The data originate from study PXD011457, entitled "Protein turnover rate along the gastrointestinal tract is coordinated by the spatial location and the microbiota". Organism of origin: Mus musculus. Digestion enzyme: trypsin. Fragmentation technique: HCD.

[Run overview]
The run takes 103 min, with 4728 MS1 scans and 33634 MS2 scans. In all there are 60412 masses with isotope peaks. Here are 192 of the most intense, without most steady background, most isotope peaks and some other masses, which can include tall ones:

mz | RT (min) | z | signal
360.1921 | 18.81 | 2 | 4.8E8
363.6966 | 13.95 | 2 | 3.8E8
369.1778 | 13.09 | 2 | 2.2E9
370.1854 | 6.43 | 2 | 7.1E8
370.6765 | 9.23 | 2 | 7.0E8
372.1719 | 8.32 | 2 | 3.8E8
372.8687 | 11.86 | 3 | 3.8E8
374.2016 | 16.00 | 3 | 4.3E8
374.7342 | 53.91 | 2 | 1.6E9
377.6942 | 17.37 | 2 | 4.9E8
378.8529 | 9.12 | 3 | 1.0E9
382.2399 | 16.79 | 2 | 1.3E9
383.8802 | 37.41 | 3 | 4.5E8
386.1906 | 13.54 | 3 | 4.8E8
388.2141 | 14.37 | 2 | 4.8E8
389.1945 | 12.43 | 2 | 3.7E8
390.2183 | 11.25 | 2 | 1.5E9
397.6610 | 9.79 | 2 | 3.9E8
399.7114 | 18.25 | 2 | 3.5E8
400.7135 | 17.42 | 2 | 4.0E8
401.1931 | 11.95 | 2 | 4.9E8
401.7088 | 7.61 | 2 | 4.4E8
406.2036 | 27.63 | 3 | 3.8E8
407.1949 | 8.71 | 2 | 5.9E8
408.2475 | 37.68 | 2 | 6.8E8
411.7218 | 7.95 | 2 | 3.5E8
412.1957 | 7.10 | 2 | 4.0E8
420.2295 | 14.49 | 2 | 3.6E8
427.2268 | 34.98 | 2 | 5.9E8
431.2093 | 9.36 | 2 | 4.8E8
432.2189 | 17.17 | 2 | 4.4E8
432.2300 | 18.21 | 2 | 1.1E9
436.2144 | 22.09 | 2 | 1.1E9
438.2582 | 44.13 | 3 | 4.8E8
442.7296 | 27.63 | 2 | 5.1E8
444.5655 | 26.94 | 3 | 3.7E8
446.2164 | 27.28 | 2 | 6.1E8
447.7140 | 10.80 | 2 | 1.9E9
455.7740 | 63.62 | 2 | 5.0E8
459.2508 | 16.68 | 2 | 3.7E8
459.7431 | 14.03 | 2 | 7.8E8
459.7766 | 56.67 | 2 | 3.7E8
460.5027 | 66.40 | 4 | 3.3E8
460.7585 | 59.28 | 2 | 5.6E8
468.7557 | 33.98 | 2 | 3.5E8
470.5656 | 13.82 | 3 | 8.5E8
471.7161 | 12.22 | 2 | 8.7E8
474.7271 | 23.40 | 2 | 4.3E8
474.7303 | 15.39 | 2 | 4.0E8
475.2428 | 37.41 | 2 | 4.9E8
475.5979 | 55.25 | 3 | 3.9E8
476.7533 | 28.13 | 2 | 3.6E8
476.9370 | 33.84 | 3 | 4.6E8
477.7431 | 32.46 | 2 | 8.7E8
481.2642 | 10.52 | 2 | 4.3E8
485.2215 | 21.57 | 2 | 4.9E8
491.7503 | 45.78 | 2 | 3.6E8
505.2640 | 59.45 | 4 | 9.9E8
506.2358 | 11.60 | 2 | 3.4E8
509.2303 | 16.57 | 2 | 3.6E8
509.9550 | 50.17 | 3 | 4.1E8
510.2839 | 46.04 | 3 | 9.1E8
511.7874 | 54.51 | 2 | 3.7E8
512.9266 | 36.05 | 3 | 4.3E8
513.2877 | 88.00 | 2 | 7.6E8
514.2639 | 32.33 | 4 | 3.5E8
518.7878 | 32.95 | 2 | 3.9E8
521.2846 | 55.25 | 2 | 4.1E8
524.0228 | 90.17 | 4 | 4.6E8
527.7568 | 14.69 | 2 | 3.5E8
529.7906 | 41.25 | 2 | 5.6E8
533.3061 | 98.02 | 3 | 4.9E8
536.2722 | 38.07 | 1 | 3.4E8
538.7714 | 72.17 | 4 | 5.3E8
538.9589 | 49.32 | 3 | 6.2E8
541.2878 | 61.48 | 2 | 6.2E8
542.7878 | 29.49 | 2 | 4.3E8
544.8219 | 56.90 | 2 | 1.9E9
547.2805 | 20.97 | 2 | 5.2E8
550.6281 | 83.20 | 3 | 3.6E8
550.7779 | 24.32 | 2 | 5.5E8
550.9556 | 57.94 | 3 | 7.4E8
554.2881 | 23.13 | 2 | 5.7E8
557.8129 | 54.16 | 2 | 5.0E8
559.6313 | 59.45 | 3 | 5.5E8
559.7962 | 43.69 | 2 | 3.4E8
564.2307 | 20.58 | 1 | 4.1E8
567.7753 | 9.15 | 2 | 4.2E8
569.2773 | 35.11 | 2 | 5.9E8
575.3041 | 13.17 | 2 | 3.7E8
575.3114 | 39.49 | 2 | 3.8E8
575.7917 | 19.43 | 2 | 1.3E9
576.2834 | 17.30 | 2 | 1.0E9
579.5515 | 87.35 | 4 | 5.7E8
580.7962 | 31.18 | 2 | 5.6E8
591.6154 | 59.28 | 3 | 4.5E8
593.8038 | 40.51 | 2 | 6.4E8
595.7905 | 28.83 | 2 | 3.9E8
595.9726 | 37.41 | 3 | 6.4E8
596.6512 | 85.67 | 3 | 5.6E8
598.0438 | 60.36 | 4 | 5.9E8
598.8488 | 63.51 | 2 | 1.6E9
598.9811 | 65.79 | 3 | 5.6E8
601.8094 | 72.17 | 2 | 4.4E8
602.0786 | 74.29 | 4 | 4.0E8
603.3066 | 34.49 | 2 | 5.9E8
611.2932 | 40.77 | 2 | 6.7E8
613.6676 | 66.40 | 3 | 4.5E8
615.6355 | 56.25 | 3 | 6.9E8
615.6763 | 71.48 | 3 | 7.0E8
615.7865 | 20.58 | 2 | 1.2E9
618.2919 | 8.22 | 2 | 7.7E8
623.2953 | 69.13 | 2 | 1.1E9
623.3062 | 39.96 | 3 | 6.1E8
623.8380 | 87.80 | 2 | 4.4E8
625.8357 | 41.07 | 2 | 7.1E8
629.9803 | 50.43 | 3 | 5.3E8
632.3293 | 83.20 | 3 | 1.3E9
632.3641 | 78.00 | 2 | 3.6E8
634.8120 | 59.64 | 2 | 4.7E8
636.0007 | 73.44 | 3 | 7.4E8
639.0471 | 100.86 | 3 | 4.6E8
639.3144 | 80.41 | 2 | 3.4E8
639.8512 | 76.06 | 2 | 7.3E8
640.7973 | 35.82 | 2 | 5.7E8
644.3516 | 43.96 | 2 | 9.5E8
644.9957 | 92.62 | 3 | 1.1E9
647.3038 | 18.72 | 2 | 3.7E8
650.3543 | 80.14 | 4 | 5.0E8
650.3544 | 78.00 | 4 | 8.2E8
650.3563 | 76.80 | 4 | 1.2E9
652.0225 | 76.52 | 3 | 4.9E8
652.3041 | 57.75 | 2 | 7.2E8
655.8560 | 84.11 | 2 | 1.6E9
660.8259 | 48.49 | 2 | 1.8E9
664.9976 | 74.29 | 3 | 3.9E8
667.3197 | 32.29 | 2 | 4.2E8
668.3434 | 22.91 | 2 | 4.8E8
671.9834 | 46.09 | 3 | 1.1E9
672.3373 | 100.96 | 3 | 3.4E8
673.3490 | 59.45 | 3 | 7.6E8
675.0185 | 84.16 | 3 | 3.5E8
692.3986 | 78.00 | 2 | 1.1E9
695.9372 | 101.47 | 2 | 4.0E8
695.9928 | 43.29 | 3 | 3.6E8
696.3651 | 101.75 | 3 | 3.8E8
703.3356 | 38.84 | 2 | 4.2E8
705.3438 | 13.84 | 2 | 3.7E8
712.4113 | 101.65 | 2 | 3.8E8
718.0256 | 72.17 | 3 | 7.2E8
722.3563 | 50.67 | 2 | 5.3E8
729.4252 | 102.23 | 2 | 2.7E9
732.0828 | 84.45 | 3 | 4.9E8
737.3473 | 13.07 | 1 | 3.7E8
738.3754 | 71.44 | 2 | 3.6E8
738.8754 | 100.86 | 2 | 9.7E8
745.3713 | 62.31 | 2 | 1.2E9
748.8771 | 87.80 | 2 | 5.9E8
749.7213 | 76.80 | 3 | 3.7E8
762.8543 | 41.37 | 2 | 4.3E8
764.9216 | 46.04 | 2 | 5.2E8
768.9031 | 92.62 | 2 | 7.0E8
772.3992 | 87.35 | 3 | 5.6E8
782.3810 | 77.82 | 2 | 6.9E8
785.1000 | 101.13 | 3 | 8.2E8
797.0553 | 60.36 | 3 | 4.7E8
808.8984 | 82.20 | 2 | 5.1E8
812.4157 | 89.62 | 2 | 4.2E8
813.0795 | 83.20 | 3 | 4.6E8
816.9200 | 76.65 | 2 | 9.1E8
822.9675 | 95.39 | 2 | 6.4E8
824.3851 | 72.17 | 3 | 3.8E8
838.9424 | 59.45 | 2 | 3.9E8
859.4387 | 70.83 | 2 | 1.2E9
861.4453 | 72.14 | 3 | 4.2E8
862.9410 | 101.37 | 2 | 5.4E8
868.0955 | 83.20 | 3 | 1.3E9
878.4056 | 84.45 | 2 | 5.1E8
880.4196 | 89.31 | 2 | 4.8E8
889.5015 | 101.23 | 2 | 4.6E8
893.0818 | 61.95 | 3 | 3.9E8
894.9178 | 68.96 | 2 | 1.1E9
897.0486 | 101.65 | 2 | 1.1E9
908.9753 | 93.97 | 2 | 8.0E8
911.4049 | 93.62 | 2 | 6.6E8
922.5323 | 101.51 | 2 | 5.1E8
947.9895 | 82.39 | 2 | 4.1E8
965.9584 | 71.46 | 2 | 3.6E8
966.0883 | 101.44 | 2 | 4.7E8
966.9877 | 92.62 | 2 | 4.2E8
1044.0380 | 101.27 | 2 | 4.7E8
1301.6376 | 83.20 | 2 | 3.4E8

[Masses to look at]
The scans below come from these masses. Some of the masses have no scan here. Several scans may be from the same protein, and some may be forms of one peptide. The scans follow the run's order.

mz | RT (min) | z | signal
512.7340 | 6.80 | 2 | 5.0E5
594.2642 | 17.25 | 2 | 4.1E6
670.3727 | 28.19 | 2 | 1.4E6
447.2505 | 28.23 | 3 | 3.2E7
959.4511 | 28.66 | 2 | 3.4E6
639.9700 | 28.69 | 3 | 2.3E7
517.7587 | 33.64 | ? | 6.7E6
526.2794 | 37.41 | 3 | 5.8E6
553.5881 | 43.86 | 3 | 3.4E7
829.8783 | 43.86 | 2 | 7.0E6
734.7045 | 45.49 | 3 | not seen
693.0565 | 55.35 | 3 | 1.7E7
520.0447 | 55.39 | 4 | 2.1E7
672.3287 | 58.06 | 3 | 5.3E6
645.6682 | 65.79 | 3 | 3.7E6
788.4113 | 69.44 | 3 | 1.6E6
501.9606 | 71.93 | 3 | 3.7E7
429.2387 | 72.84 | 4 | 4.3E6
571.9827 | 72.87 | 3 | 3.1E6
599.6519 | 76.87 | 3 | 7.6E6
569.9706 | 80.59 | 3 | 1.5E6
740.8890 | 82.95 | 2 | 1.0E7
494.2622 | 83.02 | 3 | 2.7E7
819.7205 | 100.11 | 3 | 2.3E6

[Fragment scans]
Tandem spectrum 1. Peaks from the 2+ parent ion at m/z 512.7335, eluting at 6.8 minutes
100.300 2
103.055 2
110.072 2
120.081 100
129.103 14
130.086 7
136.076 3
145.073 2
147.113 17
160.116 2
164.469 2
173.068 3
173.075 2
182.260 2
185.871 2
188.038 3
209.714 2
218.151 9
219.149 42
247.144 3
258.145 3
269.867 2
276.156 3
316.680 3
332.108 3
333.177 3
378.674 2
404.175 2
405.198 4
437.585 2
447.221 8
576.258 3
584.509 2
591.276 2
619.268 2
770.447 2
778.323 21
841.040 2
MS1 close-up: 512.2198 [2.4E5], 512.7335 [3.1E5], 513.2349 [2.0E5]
Proposed peptides:
  FVSDENDAK (confident)
From: Spliceosome RNA helicase Ddx39b (Ddx39b, Q9Z1N5) (or a close relative)
Labelled peaks:
120.081  imm. F
219.149  a2
778.323  y7
147.113  y1
129.103  y1-18
218.151  y2
447.221  y4
130.086  y1-17
247.144  b2
576.258  y5
333.177  y3
332.108  internal SDE

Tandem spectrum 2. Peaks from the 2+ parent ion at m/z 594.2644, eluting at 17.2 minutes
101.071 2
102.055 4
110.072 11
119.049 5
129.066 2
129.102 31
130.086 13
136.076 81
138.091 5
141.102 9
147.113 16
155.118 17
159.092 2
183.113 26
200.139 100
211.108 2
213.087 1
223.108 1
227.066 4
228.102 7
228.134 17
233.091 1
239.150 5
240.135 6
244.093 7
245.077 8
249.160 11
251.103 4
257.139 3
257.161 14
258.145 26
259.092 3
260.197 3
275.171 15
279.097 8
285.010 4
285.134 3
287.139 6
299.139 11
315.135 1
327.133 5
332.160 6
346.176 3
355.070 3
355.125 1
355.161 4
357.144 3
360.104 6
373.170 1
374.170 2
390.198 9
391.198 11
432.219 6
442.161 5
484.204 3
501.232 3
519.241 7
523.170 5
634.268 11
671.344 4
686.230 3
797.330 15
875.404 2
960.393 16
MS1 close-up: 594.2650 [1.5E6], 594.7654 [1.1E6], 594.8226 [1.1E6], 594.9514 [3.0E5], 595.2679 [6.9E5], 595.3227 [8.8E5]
Proposed peptides:
  NLYYDEDQK (confident)
From: Carbonic anhydrase 4 (Ca4, Q64444)
Labelled peaks:
200.139  a2
136.076  imm. Y
129.102  y1-18
258.145  y2-17
228.134  b2
147.113  y1
960.393  y7
797.330  y6
275.171  y2
257.161  y2-18
130.086  y1-17
299.139  internal YY-28
391.198  b3
634.268  y5
390.198  y3
245.077  internal DE
279.097  internal YD
244.093  internal DQ
519.241  y4
360.104  internal DED
523.170  internal YDED
442.161  internal YYD
327.133  internal YY
102.055  imm. E
251.103  internal YD-28
227.066  internal DE-18
501.232  y4-18
374.170  b3-17
211.108  b2-17
101.071  imm. Q
373.170  y3-17

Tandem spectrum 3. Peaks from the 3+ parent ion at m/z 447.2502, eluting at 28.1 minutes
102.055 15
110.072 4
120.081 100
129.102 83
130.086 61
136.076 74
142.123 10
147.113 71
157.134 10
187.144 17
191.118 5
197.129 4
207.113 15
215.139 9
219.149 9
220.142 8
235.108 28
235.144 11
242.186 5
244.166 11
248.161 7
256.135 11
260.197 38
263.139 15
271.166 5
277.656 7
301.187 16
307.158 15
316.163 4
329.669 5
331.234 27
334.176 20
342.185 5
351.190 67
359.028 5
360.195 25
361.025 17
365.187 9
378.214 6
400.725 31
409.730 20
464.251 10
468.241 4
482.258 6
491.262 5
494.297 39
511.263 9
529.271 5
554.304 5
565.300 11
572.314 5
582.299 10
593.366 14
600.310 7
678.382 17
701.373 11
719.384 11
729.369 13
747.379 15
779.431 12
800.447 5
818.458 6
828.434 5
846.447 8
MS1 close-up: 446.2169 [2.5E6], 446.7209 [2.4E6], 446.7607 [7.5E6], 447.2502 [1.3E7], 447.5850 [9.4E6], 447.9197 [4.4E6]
Proposed peptides:
  EKRDAFVYAIK (confident)
From: Transmembrane 9 superfamily member 3 (Tm9sf3, Q9ET30)
Labelled peaks:
120.081  imm. F
129.102  y1-18
136.076  imm. Y
147.113  y1
130.086  y1-17
494.297  y4
260.197  y2
235.108  internal YA
331.234  y3
334.176  internal VYA
207.113  internal YA-28
102.055  a1
747.379  b6
263.139  internal VY
593.366  y5
729.369  b6-18
256.135  b4-18^2
235.144  internal VY-28
719.384  a6
582.299  b5-18
511.263  b4-18
365.187  b6-18^2
846.447  b7
600.310  b5
818.458  a7
242.186  y2-18
572.314  a5
529.271  b4
828.434  b7-18

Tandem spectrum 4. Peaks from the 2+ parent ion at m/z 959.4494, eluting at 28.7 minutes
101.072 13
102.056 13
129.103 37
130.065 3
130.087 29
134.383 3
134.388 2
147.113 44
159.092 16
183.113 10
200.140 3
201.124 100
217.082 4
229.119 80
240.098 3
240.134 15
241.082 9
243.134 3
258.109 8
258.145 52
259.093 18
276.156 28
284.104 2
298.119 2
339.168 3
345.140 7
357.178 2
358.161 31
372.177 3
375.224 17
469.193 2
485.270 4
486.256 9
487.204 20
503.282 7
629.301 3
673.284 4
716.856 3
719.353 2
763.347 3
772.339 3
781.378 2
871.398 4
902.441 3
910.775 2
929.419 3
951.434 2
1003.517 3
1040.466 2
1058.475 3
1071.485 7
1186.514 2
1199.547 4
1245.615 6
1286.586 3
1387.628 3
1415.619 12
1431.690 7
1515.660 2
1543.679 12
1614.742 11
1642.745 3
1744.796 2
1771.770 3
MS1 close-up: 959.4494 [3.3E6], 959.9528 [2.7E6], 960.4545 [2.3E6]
Proposed peptides:
  DLEEWNQRQSEQVEK (confident)
From: Clathrin light chain B (Cltb, Q6IRU5)
Labelled peaks:
201.124  a2
229.119  b2
258.145  y2-18
147.113  y1
129.103  y1-18
358.161  b3
130.087  y1-17
276.156  y2
487.204  b4
259.093  internal EE
375.224  y3
159.092  imm. W
101.072  imm. Q
102.056  imm. E
1415.619  b11
1543.679  b12
1614.742  a13
486.256  y4-17
241.082  internal EE-18
258.109  internal EQ
345.140  internal QSE
1431.690  y11
503.282  y4
1071.485  b8
1245.615  y10
673.284  b5
1199.547  b9
485.270  y4-18
217.082  internal SE
1003.517  y8
339.168  internal EQV-18
1286.586  b10
1387.628  a11
1642.745  b13
372.177  internal LEE
243.134  internal LE
772.339  b12^2
240.098  internal EQ-18
469.193  b4-18
719.353  y6
357.178  internal EQV

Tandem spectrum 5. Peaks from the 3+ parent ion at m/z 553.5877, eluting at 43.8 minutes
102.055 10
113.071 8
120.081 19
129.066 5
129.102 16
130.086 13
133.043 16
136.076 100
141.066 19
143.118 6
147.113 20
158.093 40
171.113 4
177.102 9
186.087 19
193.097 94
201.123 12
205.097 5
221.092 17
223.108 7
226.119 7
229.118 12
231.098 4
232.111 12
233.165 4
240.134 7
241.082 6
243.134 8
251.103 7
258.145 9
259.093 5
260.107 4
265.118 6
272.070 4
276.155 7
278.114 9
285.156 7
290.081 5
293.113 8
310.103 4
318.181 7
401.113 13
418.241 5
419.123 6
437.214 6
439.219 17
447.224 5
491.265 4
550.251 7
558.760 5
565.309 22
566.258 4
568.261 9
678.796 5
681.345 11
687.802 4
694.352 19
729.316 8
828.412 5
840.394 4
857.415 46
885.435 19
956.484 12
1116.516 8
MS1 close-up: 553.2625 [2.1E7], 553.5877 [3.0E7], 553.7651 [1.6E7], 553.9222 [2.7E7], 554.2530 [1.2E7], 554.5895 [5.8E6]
Proposed peptides:
  NAVEEC[Carbamidomethyl]VYEFRDK (confident)
From: Heat shock protein 105 kDa (Hsph1, Q61699)
Labelled peaks:
136.076  imm. Y
857.415  y6
158.093  a2
565.309  y4
147.113  y1
694.352  y5
186.087  b2
120.081  imm. F
129.102  y1-18
133.043  imm. C(cam)
401.113  internal EEC[Carbamidomethyl]-18
130.086  y1-17
956.484  y7
201.123  internal VE-28
232.111  internal C[Carbamidomethyl]V-28
229.118  internal VE
102.055  imm. E
1116.516  y8
293.113  internal YE
550.251  y8-17^2
285.156  b3
265.118  internal YE-28
143.118  internal AV-28
419.123  internal EEC[Carbamidomethyl]
241.082  internal EE-18
418.241  y3
558.760  y8^2
290.081  internal EC[Carbamidomethyl]
678.796  y10-18^2
259.093  internal EE
272.070  internal EC[Carbamidomethyl]-18
260.107  internal C[Carbamidomethyl]V
171.113  internal AV
687.802  y10^2
231.098  internal EE-28
840.394  y6-17

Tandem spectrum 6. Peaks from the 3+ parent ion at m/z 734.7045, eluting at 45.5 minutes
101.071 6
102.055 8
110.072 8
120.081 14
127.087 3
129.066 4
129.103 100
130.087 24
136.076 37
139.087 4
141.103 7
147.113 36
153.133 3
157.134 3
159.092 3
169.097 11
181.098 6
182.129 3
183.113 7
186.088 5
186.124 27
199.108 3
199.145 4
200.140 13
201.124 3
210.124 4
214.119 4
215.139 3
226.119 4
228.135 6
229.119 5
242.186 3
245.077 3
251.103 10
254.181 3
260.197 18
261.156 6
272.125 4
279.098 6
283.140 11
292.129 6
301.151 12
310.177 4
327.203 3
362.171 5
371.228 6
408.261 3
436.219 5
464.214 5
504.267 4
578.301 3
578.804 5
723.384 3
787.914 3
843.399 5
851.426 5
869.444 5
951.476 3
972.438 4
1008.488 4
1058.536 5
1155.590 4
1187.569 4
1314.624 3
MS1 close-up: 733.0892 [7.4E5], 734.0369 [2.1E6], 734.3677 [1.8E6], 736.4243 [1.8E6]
Proposed peptides:
  GKDYYQTLGLARGASDDEIK at M+2 (fairly confident)
From: DnaJ homolog subfamily B member 1 (Dnajb1, Q9QYJ3)
Labelled peaks:
129.103  y1-18
136.076  imm. Y
147.113  y1
186.124  b2
130.087  y1-17
260.197  y2
301.151  b3
169.097  b2-17
283.140  b3-18
102.055  imm. E
101.071  imm. Q
371.228  y3-18
578.804  y11-18^2
464.214  b4
436.219  a4
504.267  y4
1008.488  b9-18
723.384  y14^2
242.186  y2-18

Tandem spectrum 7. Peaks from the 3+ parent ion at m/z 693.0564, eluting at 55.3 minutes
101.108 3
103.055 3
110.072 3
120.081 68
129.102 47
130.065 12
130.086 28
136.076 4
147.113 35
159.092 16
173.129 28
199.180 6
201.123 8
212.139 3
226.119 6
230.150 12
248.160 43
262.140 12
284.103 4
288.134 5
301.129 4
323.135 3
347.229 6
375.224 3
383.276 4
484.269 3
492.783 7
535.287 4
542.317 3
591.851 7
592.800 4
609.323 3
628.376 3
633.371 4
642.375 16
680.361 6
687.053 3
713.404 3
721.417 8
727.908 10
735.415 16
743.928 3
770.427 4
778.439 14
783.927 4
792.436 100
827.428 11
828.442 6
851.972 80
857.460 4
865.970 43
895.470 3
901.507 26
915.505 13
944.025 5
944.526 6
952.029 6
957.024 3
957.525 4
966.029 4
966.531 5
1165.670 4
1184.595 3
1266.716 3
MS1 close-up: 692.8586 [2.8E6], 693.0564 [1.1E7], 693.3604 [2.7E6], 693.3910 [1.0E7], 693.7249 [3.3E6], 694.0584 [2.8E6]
Proposed peptides:
  LLRSQTERVVTWNFVTK (confident)
From: Cell surface A33 antigen (Gpa33, Q9JKA5)
Labelled peaks:
792.436  b13^2
120.081  imm. F
129.102  y1-18
865.970  b14^2
248.160  y2
147.113  y1
173.129  internal VT-28
130.086  y1-17
642.375  b11^2
735.415  b12^2
159.092  imm. W
915.505  b15^2
230.150  y2-18
201.123  internal VT
591.851  b10^2
492.783  b8^2
199.180  a2
347.229  y3
966.531  b16^2 13C
288.134  internal TW
783.927  b13-17^2
633.371  b11-18^2
957.525  b16-18^2 13C
383.276  b3
966.029  b16^2
857.460  b14-17^2
1165.670  b10-17
301.129  internal WN
957.024  b16-18^2
1266.716  b11-17
484.269  b8-17^2
101.108  imm. K
687.053  precursor-18^3
542.317  b9^2
895.470  y7

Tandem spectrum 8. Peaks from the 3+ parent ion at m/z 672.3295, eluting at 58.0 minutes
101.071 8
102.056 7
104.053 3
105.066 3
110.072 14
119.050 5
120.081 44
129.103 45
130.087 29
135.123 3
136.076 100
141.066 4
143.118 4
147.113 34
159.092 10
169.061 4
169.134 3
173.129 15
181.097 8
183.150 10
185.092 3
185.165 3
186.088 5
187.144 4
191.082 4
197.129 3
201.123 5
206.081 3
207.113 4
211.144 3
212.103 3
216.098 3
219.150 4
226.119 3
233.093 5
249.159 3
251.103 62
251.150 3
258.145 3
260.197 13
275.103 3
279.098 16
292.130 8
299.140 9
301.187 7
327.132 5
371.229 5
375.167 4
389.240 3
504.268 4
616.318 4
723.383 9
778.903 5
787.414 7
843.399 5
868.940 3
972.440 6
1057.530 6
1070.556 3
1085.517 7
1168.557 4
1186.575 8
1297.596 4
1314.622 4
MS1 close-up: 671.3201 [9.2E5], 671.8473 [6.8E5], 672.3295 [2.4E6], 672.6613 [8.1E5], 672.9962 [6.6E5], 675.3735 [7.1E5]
Proposed peptides:
  DYYQTLGLARGASDDEIK (fairly confident)
From: DnaJ homolog subfamily B member 1 (Dnajb1, Q9QYJ3)
Labelled peaks:
136.076  imm. Y
251.103  a2
129.103  y1-18
147.113  y1
130.087  y1-17
279.098  b2
260.197  y2
299.140  internal YY-28
723.383  y14^2
101.071  imm. Q
292.130  internal YQ
787.414  y15^2
102.056  imm. E
778.903  y15-17^2
327.132  internal YY
371.229  y3-18
616.318  y12^2
504.268  y4
868.940  y16^2
216.098  internal GAS
389.240  y3

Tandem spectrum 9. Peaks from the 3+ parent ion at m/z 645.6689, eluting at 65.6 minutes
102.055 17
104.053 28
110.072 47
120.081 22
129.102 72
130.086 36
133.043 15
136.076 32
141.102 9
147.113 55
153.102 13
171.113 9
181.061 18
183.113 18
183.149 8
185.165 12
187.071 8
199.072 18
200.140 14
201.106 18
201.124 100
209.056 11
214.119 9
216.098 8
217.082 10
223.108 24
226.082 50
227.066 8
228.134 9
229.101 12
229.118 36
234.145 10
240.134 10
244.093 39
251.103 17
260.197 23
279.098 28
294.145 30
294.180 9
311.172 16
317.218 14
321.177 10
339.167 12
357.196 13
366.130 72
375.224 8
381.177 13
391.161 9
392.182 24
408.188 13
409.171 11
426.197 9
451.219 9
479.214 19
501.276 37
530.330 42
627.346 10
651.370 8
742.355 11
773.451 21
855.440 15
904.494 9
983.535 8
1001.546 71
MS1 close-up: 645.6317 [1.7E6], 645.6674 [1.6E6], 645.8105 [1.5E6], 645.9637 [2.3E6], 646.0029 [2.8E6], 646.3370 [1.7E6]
Proposed peptides:
  ENLSYDLVPMKN[Deamidated]GGVGIK (fairly confident)
From: Heat shock protein 105 kDa (Hsph1, Q61699)
Labelled peaks:
129.102  y1-18
366.130  internal SYD
1001.546  y10
147.113  y1
226.082  b2-18
530.330  y6
244.093  b2
501.276  y10^2
130.086  y1-17
136.076  imm. Y
104.053  imm. M
392.182  internal YDL
260.197  y2
773.451  y8
479.214  internal LSYD
102.055  a1
317.218  y3
357.196  internal PMK
339.167  b3-18
426.197  b4-18
904.494  y9
214.119  internal GGV
216.098  a2
227.066  b2-17

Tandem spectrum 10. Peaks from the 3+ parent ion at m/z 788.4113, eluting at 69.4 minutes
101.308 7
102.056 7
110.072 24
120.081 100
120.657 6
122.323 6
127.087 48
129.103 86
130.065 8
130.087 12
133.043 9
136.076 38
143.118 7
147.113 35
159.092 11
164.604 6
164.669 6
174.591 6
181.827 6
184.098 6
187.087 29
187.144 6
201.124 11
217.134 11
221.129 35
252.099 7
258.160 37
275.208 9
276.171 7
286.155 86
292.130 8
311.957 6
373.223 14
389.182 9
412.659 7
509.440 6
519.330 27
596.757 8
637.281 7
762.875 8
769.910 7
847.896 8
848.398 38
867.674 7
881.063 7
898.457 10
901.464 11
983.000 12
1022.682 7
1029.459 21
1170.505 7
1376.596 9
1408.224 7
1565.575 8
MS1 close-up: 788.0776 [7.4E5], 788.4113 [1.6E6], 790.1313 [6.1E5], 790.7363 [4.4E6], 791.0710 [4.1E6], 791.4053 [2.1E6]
Proposed peptides: unassigned

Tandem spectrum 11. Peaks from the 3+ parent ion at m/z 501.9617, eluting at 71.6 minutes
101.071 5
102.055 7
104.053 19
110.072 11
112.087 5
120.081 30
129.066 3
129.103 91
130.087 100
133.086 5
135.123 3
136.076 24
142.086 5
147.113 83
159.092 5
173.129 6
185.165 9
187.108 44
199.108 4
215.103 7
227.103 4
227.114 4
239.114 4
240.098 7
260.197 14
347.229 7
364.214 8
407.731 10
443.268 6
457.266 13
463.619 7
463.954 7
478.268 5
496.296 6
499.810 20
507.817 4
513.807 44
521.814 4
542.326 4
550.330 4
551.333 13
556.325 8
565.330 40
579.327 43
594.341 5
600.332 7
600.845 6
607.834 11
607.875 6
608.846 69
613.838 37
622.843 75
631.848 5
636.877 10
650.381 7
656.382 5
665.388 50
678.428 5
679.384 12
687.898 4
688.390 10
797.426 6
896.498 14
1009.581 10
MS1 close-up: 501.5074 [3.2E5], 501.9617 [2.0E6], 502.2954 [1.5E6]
Proposed peptides:
  DVSRLRSVLMSLK (confident)
From: Clathrin light chain B (Cltb, Q6IRU5)
Labelled peaks:
130.087  y1-17
129.103  y1-18
147.113  y1
622.843  b11^2
187.108  a2
513.807  b9^2
579.327  b10^2
613.838  b11-18^2
104.053  imm. M
896.498  b8-17
260.197  y2
457.266  b8^2
679.384  b12^2
407.731  b7^2
1009.581  b9-17
636.877  y11-17^2
364.214  b6^2
215.103  b2
347.229  y3
463.954  y12^3 13C
463.619  y12^3
797.426  b7-17
478.268  y4
112.087  imm. R-17

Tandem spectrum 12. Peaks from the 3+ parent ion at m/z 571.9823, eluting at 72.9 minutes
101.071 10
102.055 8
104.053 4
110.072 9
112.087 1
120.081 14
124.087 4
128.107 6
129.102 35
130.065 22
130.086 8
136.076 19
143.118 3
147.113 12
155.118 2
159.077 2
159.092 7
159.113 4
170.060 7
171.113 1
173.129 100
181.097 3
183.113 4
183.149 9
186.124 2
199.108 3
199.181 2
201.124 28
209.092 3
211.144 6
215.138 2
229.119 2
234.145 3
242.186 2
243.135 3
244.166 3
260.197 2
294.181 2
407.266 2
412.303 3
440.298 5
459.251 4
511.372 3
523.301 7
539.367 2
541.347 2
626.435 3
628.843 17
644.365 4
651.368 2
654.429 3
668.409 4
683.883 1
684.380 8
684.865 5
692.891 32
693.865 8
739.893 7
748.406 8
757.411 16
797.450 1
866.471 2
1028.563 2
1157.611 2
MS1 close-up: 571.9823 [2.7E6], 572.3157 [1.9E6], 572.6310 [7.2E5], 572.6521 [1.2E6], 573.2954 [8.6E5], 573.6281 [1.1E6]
Proposed peptides:
  TVEPLEYYRRFLK (confident)
From: Exosome complex component RRP43 (Exosc8, Q9D753)
Labelled peaks:
173.129  a2
129.102  y1-18
692.891  y10^2
201.124  b2
136.076  imm. Y
757.411  y11^2
120.081  imm. F
147.113  y1
183.149  internal PL-28
102.055  imm. E
130.086  y1-17
748.406  y11-18^2
684.380  y10-17^2
523.301  y7^2
211.144  internal PL
644.365  y9^2
183.113  b2-18
243.135  internal LE
229.119  internal VE
1157.611  y8-17
1028.563  y7-17
407.266  y3
260.197  y2
242.186  y2-18
215.138  internal LE-28
683.883  y10-18^2
112.087  imm. R-17

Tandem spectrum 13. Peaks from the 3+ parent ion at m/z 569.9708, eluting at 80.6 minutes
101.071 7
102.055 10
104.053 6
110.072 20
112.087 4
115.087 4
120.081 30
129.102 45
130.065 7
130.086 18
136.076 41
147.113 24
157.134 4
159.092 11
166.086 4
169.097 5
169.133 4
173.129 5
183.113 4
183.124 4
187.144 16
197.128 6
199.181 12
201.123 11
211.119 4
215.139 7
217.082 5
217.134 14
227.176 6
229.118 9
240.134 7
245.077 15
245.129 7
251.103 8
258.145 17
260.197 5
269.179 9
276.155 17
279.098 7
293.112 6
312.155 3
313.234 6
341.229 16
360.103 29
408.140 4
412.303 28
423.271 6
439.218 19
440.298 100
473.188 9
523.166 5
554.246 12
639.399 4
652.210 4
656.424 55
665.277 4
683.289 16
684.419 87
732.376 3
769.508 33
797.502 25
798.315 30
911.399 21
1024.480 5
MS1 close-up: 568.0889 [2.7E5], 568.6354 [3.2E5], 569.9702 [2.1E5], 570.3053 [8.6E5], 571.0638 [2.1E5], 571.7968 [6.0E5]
Proposed peptides:
  RALVPFLLDEDYEK (confident)
From: Signal-transducing adaptor protein 2 (Stap2, Q8R0L1)
Labelled peaks:
440.298  b4
684.419  b6
656.424  a6
129.102  y1-18
136.076  imm. Y
769.508  a7
120.081  imm. F
798.315  y6
360.103  internal DED
412.303  a4
797.502  b7
147.113  y1
911.399  y7
439.218  y3
130.086  y1-17
276.155  y2
258.145  y2-18
341.229  b3
683.289  y5
245.077  internal DE
217.134  internal PF-28
199.181  internal LL-28
554.246  y4
201.123  internal LD-28
102.055  imm. E
473.188  internal LDED
269.179  b5^2
229.118  internal LD
251.103  internal DY-28
279.098  internal DY
245.129  internal PF
293.112  internal YE
197.128  internal VP
423.271  b4-17
313.234  a3
227.176  internal LL
1024.480  y8
217.082  internal DE-28
523.166  internal DEDY
665.277  y5-18
211.119  b2-17
112.087  imm. R-17
408.140  internal EDY
169.133  internal VP-28
732.376  y12-17^2

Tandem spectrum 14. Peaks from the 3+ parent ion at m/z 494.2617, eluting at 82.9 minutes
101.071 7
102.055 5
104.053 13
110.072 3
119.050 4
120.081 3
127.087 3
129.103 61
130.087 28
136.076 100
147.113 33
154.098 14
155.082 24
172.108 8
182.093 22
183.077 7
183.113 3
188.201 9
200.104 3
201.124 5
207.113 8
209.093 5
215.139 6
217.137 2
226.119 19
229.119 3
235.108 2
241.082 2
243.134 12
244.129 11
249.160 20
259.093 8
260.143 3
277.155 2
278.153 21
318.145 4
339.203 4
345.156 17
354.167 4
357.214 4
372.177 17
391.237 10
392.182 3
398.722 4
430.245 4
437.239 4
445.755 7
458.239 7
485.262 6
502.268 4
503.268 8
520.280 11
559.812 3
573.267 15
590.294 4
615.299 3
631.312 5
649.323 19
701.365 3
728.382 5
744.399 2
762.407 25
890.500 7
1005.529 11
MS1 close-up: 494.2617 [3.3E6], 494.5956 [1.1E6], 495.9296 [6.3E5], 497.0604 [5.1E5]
Proposed peptides:
  QAYIDKLEELMK (confident)
From: Heat shock protein 105 kDa (Hsph1, Q61699)
Labelled peaks:
136.076  imm. Y
129.103  y1-18
147.113  y1
130.087  y1-17
762.407  y6
182.093  b2-18
278.153  y2
249.160  internal YI-28
649.323  y5
345.156  b3-18
372.177  internal LEE
573.267  b5-18
104.053  imm. M
243.134  internal LE
1005.529  y8
244.129  internal DK
520.280  y4
391.237  y3
503.268  y8^2
172.108  a2
207.113  internal AY-28
259.093  internal EE
101.071  a1
458.239  b4-18
183.077  b2-17
445.755  y7^2
890.500  y7
215.139  internal LE-28
485.262  internal LEEL
201.124  internal ID-28
631.312  y5-18
102.055  imm. E
502.268  y4-18
357.214  internal IDK
354.167  internal LEE-18
437.239  y7-17^2
392.182  internal YID
559.812  y9^2
260.143  y2-18
200.104  b2
701.365  b6-18
229.119  internal ID
235.108  internal AY
241.082  internal EE-18
744.399  y6-18
277.155  internal YI

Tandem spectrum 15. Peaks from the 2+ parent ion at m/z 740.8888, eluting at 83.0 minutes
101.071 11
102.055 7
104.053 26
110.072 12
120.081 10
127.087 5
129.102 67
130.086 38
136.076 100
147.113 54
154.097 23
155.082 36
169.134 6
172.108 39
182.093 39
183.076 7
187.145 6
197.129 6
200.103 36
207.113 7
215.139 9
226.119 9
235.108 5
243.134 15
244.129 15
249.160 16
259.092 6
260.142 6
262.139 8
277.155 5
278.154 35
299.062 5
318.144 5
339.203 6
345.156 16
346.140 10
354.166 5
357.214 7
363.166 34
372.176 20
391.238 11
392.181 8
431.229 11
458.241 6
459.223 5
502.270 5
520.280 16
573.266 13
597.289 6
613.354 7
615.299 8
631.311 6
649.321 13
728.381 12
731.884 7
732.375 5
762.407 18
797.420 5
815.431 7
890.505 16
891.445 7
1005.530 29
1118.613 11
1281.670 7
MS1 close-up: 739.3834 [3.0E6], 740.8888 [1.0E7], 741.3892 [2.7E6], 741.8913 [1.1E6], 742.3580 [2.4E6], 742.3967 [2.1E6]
The same neutral mass as scan 14, at another charge and at about the same time. The peaks in common include scan 14's y1, y2, y3, y4, y5, y6, y7 and y8.
Proposed peptides:
  QAYIDKLEELMK (confident)
From: Heat shock protein 105 kDa (Hsph1, Q61699)
Labelled peaks:
136.076  imm. Y
129.102  y1-18
147.113  y1
172.108  a2
182.093  b2-18
130.086  y1-17
200.103  b2
278.154  y2
363.166  b3
1005.530  y8
104.053  imm. M
372.176  internal LEE
762.407  y6
890.505  y7
249.160  internal YI-28
520.280  y4
345.156  b3-18
244.129  internal DK
243.134  internal LE
649.321  y5
573.266  b5-18
101.071  a1
391.238  y3
1118.613  y9
346.140  b3-17
215.139  internal LE-28
392.181  internal YID
731.884  precursor-18^2
815.431  b7-17
183.076  b2-17
1281.670  y10
102.055  imm. E
207.113  internal AY-28
357.214  internal IDK
458.241  b4-18
259.092  internal EE
631.311  y5-18
260.142  y2-18
732.375  precursor-17^2
354.166  internal LEE-18
459.223  b4-17
277.155  internal YI
502.270  y4-18
235.108  internal AY

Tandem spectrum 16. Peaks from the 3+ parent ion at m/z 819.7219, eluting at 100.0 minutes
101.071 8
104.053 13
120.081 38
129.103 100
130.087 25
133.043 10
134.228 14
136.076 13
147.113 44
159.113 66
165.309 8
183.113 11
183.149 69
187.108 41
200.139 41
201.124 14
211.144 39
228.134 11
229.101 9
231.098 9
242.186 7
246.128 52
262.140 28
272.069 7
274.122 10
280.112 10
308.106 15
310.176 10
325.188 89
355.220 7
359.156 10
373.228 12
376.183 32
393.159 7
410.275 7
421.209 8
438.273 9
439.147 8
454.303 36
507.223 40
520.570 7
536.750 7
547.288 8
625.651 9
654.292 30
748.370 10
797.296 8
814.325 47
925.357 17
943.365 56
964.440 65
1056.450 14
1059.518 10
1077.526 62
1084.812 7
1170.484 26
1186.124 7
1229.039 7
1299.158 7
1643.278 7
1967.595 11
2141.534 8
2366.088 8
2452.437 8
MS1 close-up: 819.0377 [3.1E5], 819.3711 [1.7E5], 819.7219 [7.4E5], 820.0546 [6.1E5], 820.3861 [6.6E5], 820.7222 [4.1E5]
Proposed peptides:
  KLMSSNSTDLPLNIEC[Carbamidomethyl]FMNDK (confident)
From: Heat shock protein 105 kDa (Hsph1, Q61699)
Labelled peaks:
129.103  y1-18
325.188  internal PLN
183.149  internal LP-28
964.440  b9
1077.526  b10
943.365  y7
814.325  y6
147.113  y1
200.139  internal LN-28
507.223  y4
211.144  internal LP
120.081  imm. F
376.183  y3
654.292  y5
262.140  y2
1170.484  y9
130.087  y1-17
925.357  y7-18
308.106  internal C[Carbamidomethyl]F
1056.450  y8
104.053  imm. M
373.228  b3
228.134  internal LN
748.370  b7
1059.518  b10-18
359.156  y3-17
280.112  internal C[Carbamidomethyl]F-28
133.043  imm. C(cam)
438.273  internal LPLN
797.296  y6-17
439.147  internal C[Carbamidomethyl]FM
547.288  b5
355.220  b3-18
393.159  internal FMN
242.186  b2

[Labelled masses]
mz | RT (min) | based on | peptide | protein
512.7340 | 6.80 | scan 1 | FVSDENDAK | Ddx39b (or a close relative)
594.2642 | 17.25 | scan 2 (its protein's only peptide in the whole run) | NLYYDEDQK | Ca4 (rests on one peptide)
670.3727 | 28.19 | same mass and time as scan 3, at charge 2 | EKRDAFVYAIK | Tm9sf3
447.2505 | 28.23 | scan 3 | EKRDAFVYAIK | Tm9sf3
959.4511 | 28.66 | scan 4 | DLEEWNQRQSEQVEK | Cltb
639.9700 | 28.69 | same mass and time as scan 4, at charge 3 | DLEEWNQRQSEQVEK | Cltb
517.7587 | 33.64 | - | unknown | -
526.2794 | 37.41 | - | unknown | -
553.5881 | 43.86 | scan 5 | NAVEEC[Carbamidomethyl]VYEFRDK | Hsph1
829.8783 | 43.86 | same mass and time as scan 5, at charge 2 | NAVEEC[Carbamidomethyl]VYEFRDK | Hsph1
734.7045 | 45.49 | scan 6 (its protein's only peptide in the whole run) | GKDYYQTLGLARGASDDEIK at M+2 | Dnajb1 (rests on one peptide)
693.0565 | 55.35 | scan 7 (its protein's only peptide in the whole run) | LLRSQTERVVTWNFVTK | Gpa33 (rests on one peptide)
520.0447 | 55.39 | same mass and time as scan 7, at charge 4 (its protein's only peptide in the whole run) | LLRSQTERVVTWNFVTK | Gpa33 (rests on one peptide)
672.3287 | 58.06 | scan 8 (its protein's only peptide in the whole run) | DYYQTLGLARGASDDEIK | Dnajb1 (rests on one peptide)
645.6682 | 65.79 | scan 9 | ENLSYDLVPMKN[Deamidated]GGVGIK | Hsph1
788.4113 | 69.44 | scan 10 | unknown | -
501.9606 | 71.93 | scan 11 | DVSRLRSVLMSLK | Cltb
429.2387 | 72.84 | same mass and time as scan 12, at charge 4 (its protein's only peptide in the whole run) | TVEPLEYYRRFLK | Exosc8 (rests on one peptide)
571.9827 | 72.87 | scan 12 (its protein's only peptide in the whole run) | TVEPLEYYRRFLK | Exosc8 (rests on one peptide)
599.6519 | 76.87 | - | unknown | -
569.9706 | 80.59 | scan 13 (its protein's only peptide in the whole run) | RALVPFLLDEDYEK | Stap2 (rests on one peptide)
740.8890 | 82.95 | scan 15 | QAYIDKLEELMK | Hsph1
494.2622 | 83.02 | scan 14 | QAYIDKLEELMK | Hsph1
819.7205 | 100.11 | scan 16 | KLMSSNSTDLPLNIEC[Carbamidomethyl]FMNDK | Hsph1

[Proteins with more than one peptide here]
- Scans 4 and 11: 2 peptides of Clathrin light chain B (Cltb, Q6IRU5). These scans cover residues 135-149 and 211-223 of its 229 residues.
- Scans 5, 9, 14, 15 and 16: 4 peptides of Heat shock protein 105 kDa (Hsph1, Q61699). These scans cover residues 85-102, 275-295, 637-649 and 687-698 of its 858 residues.
- Scans 6 and 8: 2 peptides of DnaJ homolog subfamily B member 1 (Dnajb1, Q9QYJ3). These scans cover residues 2-21 of its 340 residues.